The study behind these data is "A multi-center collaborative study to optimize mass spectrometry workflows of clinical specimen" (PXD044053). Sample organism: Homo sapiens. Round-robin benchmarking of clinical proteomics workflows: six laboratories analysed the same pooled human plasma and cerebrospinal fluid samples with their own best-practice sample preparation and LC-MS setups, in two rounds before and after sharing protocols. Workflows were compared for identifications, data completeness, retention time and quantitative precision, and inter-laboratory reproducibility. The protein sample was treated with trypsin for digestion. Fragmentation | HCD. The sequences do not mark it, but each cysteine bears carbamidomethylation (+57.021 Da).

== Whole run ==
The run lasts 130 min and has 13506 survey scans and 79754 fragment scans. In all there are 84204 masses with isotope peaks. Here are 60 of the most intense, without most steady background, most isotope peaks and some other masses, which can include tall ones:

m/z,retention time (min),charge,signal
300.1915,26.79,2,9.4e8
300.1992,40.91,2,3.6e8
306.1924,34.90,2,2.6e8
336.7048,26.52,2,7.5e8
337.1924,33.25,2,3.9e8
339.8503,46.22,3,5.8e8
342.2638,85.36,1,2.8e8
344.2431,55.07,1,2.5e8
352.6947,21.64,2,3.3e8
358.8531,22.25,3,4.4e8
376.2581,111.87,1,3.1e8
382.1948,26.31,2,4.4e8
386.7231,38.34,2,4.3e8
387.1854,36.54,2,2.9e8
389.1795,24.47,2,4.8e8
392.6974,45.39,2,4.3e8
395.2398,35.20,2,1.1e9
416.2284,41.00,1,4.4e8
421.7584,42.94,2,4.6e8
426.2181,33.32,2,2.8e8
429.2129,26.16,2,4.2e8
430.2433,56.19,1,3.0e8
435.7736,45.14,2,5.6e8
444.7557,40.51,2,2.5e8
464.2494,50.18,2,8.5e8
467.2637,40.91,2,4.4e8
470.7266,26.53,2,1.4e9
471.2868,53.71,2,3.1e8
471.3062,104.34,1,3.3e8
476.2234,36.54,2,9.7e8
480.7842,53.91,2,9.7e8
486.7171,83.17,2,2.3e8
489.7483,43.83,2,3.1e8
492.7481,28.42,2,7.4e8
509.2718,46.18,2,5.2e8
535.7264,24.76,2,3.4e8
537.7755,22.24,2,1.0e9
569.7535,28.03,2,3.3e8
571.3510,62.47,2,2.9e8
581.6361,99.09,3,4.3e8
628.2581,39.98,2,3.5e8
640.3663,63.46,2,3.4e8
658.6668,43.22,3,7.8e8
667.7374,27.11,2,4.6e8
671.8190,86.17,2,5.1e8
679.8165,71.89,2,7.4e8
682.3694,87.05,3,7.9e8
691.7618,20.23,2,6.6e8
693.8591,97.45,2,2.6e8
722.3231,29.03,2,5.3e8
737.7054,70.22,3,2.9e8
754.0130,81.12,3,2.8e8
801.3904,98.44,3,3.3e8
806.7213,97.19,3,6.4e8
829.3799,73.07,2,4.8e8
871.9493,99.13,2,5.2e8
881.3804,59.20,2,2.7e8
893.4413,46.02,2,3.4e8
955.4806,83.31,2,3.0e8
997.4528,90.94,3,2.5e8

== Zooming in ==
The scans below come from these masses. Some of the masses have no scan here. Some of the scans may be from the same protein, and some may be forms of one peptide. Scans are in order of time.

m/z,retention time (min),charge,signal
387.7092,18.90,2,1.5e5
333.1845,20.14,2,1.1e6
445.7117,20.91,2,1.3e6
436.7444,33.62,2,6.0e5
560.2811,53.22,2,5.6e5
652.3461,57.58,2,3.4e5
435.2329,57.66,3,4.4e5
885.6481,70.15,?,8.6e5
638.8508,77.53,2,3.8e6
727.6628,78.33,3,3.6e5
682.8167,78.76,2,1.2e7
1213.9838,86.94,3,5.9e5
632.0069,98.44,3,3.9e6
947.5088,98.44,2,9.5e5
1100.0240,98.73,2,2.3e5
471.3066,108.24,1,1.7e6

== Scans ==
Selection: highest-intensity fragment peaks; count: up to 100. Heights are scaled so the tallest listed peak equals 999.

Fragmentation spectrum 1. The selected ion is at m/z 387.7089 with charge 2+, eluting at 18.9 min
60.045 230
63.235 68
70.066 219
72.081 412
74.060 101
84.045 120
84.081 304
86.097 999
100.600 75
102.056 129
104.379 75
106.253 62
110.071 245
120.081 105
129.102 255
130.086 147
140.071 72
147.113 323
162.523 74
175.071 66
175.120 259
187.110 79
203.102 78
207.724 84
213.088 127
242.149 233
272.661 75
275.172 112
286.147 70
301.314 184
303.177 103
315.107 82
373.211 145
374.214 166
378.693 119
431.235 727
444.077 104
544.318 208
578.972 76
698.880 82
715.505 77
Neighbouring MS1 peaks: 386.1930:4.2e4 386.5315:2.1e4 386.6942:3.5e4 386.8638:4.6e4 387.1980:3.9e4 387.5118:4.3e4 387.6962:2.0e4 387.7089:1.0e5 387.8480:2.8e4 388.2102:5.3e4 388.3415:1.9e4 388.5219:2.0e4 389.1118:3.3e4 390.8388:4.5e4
Interpretation: ETLGAQR, probability 98%
Fragment annotation: [(74.06, "imm. T"), (84.05, "imm. E-H2O"), (86.10, "imm. L/I"), (102.06, "a1"), (175.12, "y1"), (203.10, "a2"), (213.09, "b2-H2O"), (242.15, "int. LGA"), (272.66, "y5++"), (286.15, "y2-NH3"), (303.18, "y2"), (374.21, "y3"), (431.24, "y4"), (544.32, "y5")]

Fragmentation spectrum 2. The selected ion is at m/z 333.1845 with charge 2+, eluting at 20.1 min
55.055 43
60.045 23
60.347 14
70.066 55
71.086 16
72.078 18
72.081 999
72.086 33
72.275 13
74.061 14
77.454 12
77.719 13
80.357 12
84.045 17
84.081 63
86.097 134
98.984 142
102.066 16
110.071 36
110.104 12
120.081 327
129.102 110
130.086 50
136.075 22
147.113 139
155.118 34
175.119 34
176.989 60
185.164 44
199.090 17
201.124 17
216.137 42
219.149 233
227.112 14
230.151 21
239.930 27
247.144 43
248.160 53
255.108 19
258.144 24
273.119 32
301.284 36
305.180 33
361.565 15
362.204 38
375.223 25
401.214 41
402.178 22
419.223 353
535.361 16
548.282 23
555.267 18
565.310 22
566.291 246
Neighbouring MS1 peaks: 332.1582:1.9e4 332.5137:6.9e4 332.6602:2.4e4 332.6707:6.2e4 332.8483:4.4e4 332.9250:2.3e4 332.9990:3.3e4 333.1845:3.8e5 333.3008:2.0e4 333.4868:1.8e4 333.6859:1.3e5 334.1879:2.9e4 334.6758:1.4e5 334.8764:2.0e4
Interpretation: VFGGASK, probability 98%
Fragment annotation: [(60.05, "imm. S"), (72.08, "imm. V"), (84.08, "imm. K-NH3"), (120.08, "imm. F"), (129.10, "y1-H2O"), (130.09, "y1-NH3"), (147.11, "y1"), (216.14, "y2-H2O"), (219.15, "a2"), (247.14, "b2"), (273.12, "int. GGAS"), (305.18, "y3"), (362.20, "y4"), (401.21, "y5-H2O"), (419.22, "y5"), (548.28, "y6-H2O"), (566.29, "y6")]

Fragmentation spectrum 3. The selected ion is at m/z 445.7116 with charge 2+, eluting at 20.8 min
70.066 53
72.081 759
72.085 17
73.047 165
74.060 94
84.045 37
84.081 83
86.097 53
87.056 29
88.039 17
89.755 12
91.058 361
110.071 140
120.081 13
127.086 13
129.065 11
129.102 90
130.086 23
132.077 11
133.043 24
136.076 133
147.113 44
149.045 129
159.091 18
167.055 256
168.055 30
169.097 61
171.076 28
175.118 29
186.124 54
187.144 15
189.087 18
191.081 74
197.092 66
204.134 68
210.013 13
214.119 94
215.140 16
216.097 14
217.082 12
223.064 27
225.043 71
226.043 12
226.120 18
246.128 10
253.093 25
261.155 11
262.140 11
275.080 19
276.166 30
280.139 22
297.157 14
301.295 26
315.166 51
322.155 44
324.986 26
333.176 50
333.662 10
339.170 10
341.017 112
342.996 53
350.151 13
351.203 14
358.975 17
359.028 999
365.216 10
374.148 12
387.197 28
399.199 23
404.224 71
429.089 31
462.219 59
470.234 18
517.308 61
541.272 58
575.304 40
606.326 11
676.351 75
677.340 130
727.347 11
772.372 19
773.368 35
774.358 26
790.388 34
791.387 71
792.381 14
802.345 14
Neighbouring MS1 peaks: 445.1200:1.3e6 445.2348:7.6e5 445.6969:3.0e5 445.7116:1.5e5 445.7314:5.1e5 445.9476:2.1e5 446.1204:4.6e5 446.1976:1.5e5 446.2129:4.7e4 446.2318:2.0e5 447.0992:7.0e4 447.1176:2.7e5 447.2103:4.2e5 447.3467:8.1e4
Interpretation: YWAAHDK, probability 90%
Fragment annotation: [(84.08, "imm. K-NH3"), (88.04, "imm. D"), (110.07, "imm. H"), (129.10, "y1-H2O"), (130.09, "y1-NH3"), (136.08, "imm. Y"), (147.11, "y1"), (159.09, "imm. W"), (262.14, "y2"), (322.16, "a2"), (350.15, "b2"), (399.20, "y3"), (470.23, "y4"), (541.27, "y5"), (727.35, "y6")]
Probably mixed in: VNTLEEGK [z=2] - y2 204.13, b2 214.12, b3 315.17, y3 333.18, y4 462.22, y5 575.30, y6 676.35

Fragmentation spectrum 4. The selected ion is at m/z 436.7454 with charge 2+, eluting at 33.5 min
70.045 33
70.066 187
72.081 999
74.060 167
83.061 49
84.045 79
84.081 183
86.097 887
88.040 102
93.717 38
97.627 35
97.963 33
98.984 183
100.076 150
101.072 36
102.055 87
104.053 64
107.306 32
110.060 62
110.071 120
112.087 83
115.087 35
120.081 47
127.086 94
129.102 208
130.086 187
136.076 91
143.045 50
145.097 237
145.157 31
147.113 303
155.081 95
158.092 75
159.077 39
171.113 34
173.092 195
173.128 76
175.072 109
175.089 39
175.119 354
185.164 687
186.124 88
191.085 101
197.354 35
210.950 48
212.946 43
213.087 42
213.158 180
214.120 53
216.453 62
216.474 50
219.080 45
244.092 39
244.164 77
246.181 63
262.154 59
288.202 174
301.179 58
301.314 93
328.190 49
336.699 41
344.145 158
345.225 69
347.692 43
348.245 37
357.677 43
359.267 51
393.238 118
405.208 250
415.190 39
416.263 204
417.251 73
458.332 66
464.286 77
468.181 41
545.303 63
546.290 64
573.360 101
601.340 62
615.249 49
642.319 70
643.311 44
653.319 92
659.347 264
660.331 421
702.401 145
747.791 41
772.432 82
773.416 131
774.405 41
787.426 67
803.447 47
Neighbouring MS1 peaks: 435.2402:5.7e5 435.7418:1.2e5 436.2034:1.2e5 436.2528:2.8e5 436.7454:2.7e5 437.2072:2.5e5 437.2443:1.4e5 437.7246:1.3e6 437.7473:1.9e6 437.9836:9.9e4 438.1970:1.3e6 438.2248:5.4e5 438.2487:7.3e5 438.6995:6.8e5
Interpretation: VLN(deam)QELR, probability 70%; or VLNQ(deam)ELR, probability 30%
The site of the modification is ambiguous.
Fragment annotation (top candidate): [(72.08, "imm. V"), (84.05, "imm. E-H2O"), (86.10, "imm. L/I"), (101.07, "imm. Q"), (102.06, "imm. E"), (112.09, "imm. R-NH3"), (158.09, "y1-NH3"), (175.12, "y1"), (185.16, "a2"), (213.16, "b2"), (288.20, "y2"), (328.19, "b3"), (417.25, "y3"), (545.30, "y4"), (642.32, "y5-H2O"), (643.31, "y5-NH3"), (660.33, "y5"), (773.42, "y6")]

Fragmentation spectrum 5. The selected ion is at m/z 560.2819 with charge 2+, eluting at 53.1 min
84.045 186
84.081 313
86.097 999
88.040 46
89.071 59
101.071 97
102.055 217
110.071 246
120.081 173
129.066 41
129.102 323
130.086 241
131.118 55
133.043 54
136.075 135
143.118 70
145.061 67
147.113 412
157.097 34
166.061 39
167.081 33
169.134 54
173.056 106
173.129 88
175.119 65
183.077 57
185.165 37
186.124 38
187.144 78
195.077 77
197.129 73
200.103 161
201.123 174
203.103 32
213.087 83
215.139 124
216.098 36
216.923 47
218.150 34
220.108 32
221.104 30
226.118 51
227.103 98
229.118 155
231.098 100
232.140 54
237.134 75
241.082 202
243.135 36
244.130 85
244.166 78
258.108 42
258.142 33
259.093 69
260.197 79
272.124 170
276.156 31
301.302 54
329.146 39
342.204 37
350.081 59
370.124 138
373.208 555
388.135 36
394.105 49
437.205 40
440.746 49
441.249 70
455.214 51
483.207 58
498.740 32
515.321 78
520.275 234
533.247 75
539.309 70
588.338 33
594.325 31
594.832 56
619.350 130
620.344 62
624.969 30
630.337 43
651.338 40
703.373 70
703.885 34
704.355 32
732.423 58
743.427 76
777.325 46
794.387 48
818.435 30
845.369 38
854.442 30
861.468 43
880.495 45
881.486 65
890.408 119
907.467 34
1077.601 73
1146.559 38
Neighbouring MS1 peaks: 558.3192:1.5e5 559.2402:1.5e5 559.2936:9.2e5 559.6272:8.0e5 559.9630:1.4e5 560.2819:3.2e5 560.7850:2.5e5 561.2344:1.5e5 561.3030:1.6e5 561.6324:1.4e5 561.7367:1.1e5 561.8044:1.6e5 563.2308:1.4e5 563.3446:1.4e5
Interpretation: EEEIVFPEK, probability 99%
Fragment annotation: [(84.05, "imm. E-H2O"), (84.08, "imm. K-NH3"), (86.10, "imm. L/I"), (102.06, "a1"), (120.08, "imm. F"), (129.10, "y1-H2O"), (130.09, "y1-NH3"), (147.11, "y1"), (231.10, "a2"), (241.08, "b2-H2O"), (258.14, "y2-H2O"), (259.09, "b2"), (276.16, "y2"), (342.20, "int. EIV"), (370.12, "b3-H2O"), (373.21, "y3"), (388.14, "b3"), (483.21, "b4-H2O"), (520.28, "y4"), (619.35, "y5"), (732.42, "y6"), (861.47, "y7")]

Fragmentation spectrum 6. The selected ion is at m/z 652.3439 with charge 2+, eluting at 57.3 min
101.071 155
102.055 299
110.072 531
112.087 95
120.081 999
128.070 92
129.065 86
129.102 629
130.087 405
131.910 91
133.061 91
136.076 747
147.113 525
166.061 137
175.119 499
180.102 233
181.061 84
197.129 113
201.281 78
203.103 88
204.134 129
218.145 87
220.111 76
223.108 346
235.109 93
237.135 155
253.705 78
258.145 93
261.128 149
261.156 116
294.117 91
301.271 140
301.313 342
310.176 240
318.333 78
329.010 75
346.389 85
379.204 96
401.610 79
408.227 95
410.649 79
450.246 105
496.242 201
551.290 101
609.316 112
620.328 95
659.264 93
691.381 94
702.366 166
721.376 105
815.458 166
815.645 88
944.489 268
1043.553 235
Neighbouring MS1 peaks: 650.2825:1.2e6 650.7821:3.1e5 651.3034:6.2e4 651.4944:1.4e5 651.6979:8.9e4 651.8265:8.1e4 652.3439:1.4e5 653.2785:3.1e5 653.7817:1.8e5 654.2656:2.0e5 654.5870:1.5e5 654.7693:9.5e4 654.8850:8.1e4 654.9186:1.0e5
Interpretation: LM(ox)VELHNLYR, probability 98%
Fragment annotation: [(102.06, "imm. E"), (110.07, "imm. H"), (112.09, "imm. R-NH3"), (136.08, "imm. Y"), (175.12, "y1"), (197.13, "b2-CH4SO"), (261.13, "b2"), (408.23, "y6++"), (702.37, "y5"), (721.38, "b6-H2O"), (815.46, "y6"), (944.49, "y7"), (1043.55, "y8")]

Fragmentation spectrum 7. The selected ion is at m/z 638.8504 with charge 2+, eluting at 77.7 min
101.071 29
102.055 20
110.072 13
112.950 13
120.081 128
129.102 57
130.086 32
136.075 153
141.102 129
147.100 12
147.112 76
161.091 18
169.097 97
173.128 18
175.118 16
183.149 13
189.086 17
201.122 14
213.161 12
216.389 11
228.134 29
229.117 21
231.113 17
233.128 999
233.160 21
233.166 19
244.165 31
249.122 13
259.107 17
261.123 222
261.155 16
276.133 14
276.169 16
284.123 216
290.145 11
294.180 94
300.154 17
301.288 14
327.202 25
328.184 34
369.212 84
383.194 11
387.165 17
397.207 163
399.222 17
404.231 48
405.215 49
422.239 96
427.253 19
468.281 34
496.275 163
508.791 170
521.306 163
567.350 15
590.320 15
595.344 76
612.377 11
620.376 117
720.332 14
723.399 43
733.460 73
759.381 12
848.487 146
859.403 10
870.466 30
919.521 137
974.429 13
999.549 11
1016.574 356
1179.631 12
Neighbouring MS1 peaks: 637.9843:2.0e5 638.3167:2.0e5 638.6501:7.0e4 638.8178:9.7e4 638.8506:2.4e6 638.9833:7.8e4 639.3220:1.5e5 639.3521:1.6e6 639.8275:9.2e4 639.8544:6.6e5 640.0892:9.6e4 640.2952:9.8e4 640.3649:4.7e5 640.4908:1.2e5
Interpretation: PYPADIVVQFK, probability 99%
Fragment annotation: [(101.07, "imm. Q"), (120.08, "imm. F"), (129.10, "y1-H2O"), (130.09, "y1-NH3"), (136.08, "imm. Y"), (141.10, "int. PA-CO"), (147.11, "y1"), (169.10, "int. PA"), (201.12, "int. DI-CO"), (213.16, "int. IV"), (228.13, "int. VQ"), (229.12, "int. DI"), (233.13, "a2"), (261.12, "b2"), (276.13, "int. QF"), (276.17, "y2-H2O"), (284.12, "int. PAD"), (294.18, "y2"), (300.15, "int. ADI"), (327.20, "int. VVQ"), (328.18, "int. DIV"), (397.21, "int. PADI"), (399.22, "int. ADIV"), (404.23, "y3-H2O"), (405.22, "y3-NH3"), (422.24, "y3"), (427.25, "int. DIVV"), (496.28, "int. PADIV"), (508.79, "y9++"), (521.31, "y4"), (590.32, "y10++"), (595.34, "int. PADIVV"), (620.38, "y5"), (733.46, "y6"), (848.49, "y7"), (919.52, "y8"), (999.55, "y9-NH3"), (1016.57, "y9"), (1179.63, "y10")]

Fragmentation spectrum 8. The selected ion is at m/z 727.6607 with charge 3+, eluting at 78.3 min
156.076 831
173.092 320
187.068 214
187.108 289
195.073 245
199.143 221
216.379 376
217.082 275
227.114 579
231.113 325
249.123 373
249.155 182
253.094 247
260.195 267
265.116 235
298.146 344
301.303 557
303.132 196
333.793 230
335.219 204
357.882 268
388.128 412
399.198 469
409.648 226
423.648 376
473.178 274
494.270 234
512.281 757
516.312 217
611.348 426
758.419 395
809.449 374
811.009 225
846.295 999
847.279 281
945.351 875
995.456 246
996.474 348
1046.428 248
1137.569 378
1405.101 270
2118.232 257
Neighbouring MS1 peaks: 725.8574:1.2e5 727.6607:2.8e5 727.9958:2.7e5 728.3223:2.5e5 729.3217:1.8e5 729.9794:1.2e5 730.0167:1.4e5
Interpretation: GHESCM(ox)GAVVSEYFVLTAAH, probability 95%
Fragment annotation: [(156.08, "y1"), (173.09, "int. TA"), (187.11, "int. VS"), (199.14, "int. VV"), (217.08, "int. ES"), (227.11, "y2"), (298.15, "y3"), (388.13, "b7++"), (399.20, "y4"), (423.65, "b8++"), (473.18, "b9++"), (494.27, "y5-H2O"), (512.28, "y5"), (611.35, "y6"), (758.42, "y7"), (846.30, "b8"), (945.35, "b9"), (1137.57, "y10")]

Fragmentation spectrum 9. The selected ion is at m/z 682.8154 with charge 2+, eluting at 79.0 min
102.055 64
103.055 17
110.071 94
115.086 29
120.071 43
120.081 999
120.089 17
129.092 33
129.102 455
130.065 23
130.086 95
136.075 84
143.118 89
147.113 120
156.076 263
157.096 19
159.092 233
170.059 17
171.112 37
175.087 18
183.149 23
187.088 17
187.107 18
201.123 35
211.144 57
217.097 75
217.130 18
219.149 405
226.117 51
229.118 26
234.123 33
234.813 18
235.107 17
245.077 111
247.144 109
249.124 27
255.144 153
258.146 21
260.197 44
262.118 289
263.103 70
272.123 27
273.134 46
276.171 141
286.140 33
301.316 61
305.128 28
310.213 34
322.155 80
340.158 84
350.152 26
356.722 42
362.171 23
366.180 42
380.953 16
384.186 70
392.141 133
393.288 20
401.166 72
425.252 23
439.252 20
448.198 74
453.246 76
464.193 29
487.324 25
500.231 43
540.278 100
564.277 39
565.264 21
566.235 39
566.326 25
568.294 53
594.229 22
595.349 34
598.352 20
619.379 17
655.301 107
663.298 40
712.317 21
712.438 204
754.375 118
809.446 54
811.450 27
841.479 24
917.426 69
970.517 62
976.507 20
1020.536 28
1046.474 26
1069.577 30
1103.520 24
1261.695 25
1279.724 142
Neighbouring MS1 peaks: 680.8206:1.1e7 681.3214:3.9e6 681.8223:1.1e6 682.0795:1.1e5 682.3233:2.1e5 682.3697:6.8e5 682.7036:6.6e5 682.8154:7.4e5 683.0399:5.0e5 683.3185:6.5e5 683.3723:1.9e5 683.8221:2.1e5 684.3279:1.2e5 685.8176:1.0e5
Interpretation: FNWYVDGVEVH, probability 99%
Fragment annotation: [(102.06, "imm. E"), (110.07, "imm. H"), (120.08, "imm. F"), (136.08, "imm. Y"), (156.08, "y1"), (159.09, "imm. W"), (234.12, "a2"), (255.14, "y2"), (262.12, "b2"), (272.12, "int. VDG"), (286.14, "int. GVE"), (366.18, "y3-H2O"), (384.19, "y3"), (401.17, "int. DGVE"), (448.20, "b3"), (464.19, "int. NWY"), (540.28, "y5"), (594.23, "b4-NH3"), (655.30, "y6"), (754.38, "y7"), (917.43, "y8"), (1103.52, "y9")]

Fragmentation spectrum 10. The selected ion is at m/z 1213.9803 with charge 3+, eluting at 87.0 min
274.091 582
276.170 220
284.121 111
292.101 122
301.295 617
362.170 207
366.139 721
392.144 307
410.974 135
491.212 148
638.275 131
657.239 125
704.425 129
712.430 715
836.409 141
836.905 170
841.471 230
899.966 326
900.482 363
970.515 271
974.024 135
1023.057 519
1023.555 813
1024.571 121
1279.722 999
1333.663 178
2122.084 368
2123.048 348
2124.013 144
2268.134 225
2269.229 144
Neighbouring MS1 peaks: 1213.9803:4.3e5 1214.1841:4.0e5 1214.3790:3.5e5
Interpretation: no peptide assigned

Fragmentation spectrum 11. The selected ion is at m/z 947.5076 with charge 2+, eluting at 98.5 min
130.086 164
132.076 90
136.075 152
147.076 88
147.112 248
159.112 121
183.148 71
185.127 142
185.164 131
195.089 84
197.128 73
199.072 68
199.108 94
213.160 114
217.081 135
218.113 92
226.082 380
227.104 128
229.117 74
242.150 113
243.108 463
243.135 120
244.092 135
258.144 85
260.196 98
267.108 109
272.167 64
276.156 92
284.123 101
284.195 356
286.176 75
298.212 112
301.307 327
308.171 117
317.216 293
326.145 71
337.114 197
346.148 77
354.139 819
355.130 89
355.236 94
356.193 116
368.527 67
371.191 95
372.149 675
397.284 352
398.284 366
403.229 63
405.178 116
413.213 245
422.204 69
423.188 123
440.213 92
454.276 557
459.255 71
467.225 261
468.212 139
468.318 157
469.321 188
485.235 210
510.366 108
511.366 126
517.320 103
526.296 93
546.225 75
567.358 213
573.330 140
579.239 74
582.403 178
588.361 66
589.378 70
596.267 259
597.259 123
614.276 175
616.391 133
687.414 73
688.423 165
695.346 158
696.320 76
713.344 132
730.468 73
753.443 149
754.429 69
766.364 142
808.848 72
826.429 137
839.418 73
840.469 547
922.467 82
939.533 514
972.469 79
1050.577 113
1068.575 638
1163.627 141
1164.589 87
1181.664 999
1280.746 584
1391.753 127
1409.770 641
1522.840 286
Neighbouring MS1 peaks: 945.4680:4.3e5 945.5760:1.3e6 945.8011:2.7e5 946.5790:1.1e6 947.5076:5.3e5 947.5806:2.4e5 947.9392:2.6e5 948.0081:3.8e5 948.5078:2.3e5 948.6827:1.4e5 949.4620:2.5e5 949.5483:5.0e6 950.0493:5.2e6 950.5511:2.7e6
Interpretation: ENQLEVLEVSWLHGLK, probability 99%
Fragment annotation: [(130.09, "y1-NH3"), (147.11, "y1"), (185.16, "int. VL-CO"), (195.09, "int. HG"), (213.16, "int. VL"), (226.08, "b2-H2O"), (229.12, "int. EV"), (242.15, "int. QL"), (243.11, "int. NQ"), (243.14, "int. LE"), (244.09, "b2"), (260.20, "y2"), (308.17, "int. LHG"), (317.22, "y3"), (354.14, "b3-H2O"), (356.19, "int. NQL"), (371.19, "int. QLE"), (372.15, "b3"), (454.28, "y4"), (467.23, "b4-H2O"), (468.21, "b4-NH3"), (485.24, "b4"), (567.36, "y5"), (596.27, "b5-H2O"), (614.28, "b5"), (696.32, "b6-NH3"), (713.34, "b6"), (753.44, "y6"), (826.43, "b7"), (840.47, "y7"), (939.53, "y8"), (1050.58, "y9-H2O"), (1068.58, "y9"), (1181.66, "y10"), (1280.75, "y11"), (1391.75, "y12-H2O"), (1409.77, "y12"), (1522.84, "y13")]

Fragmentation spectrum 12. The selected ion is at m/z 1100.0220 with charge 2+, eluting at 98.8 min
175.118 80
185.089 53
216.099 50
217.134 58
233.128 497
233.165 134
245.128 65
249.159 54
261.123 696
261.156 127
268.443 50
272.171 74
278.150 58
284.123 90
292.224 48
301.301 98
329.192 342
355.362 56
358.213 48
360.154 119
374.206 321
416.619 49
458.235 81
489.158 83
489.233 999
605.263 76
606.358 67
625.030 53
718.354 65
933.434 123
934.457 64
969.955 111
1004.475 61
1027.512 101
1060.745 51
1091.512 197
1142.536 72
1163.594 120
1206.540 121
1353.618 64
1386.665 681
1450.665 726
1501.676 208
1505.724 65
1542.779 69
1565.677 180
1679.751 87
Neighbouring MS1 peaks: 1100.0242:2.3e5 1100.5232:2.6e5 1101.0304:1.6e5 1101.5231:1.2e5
Interpretation: LFPYLDPFDSASQLM(ox)EPGR, probability 99%
Fragment annotation: [(175.12, "y1"), (233.17, "a2"), (261.16, "b2"), (284.12, "int. EPG"), (329.19, "y3"), (358.21, "b3"), (360.15, "int. DPF"), (374.21, "int. PYL"), (458.24, "y4"), (489.23, "int. PYLD"), (605.26, "y5"), (718.35, "y6"), (933.43, "y8"), (969.96, "y17++"), (1004.48, "y9"), (1027.51, "y10-CH4SO"), (1091.51, "y10"), (1142.54, "y11-CH4SO"), (1206.54, "y11"), (1353.62, "b12"), (1386.67, "y13-CH4SO"), (1450.67, "y13"), (1565.68, "y14")]

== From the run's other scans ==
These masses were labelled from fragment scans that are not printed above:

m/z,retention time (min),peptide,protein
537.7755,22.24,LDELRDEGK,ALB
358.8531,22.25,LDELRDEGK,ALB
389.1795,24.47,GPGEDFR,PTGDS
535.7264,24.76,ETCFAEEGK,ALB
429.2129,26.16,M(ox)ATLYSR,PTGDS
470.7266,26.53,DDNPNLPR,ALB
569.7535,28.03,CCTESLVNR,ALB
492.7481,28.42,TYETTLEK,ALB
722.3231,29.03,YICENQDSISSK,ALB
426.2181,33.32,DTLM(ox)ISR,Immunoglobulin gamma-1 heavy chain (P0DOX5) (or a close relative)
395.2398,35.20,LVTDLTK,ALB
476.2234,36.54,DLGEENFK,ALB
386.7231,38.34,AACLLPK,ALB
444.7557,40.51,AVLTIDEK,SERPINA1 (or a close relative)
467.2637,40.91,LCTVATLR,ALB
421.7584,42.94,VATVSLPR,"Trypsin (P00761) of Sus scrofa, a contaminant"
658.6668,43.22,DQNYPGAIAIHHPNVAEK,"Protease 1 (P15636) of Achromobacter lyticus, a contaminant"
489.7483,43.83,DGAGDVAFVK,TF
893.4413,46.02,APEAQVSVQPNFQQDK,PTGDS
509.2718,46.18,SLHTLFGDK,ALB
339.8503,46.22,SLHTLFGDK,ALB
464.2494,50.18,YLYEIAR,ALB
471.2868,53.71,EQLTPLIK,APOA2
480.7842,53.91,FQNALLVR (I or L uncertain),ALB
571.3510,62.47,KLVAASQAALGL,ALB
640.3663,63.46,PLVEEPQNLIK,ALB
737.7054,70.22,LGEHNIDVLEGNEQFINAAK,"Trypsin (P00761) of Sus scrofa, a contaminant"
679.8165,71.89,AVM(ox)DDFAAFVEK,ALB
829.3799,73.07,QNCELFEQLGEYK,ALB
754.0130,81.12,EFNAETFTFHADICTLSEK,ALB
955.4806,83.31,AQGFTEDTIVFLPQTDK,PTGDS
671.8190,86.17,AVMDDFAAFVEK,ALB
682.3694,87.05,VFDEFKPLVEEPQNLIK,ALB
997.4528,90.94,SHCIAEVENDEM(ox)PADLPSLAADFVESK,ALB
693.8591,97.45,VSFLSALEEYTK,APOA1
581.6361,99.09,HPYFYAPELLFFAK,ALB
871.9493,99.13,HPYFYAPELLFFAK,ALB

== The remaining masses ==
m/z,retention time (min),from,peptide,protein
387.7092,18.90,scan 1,ETLGAQR,NPTX2
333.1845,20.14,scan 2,VFGGASK,NPTX2
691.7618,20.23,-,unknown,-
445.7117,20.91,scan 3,YWAAHDK,CNTN1
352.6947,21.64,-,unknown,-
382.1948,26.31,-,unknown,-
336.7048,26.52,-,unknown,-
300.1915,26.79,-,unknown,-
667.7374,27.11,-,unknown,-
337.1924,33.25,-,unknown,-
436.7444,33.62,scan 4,VLN(deam)QELR (site uncertain),APOD
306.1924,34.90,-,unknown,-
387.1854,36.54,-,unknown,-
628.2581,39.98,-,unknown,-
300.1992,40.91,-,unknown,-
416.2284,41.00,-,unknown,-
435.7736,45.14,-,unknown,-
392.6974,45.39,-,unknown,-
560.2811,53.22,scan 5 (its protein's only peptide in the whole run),EEEIVFPEK,ADAMTS4 (rests on one peptide)
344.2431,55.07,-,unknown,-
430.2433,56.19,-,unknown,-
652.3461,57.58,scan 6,LM(ox)VELHNLYR,PI16
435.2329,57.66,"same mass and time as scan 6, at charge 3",LM(ox)VELHNLYR,PI16
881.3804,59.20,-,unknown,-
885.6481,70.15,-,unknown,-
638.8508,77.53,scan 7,PYPADIVVQFK,CNTN1
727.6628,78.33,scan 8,GHESCM(ox)GAVVSEYFVLTAAH,CFB
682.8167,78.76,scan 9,FNWYVDGVEVH,Immunoglobulin gamma-1 heavy chain (P0DOX5) (or a close relative)
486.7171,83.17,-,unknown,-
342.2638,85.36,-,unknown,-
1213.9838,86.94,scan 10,unknown,-
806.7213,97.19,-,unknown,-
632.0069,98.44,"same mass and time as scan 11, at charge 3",ENQLEVLEVSWLHGLK,LRG1
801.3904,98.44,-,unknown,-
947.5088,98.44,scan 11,ENQLEVLEVSWLHGLK,LRG1
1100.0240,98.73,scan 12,LFPYLDPFDSASQLM(ox)EPGR,IDS
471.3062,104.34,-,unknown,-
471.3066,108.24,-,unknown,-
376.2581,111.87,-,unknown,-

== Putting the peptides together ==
- Scans 1 and 2: 2 peptides of Neuronal pentraxin-2 (NPTX2, P47972). These scans cover residues 75-81 and 412-418 of its 431 residues.
- Scans 3 and 7: 2 peptides of Contactin-1 (CNTN1, Q12860). These scans cover residues 239-249 and 844-850 of its 1018 residues.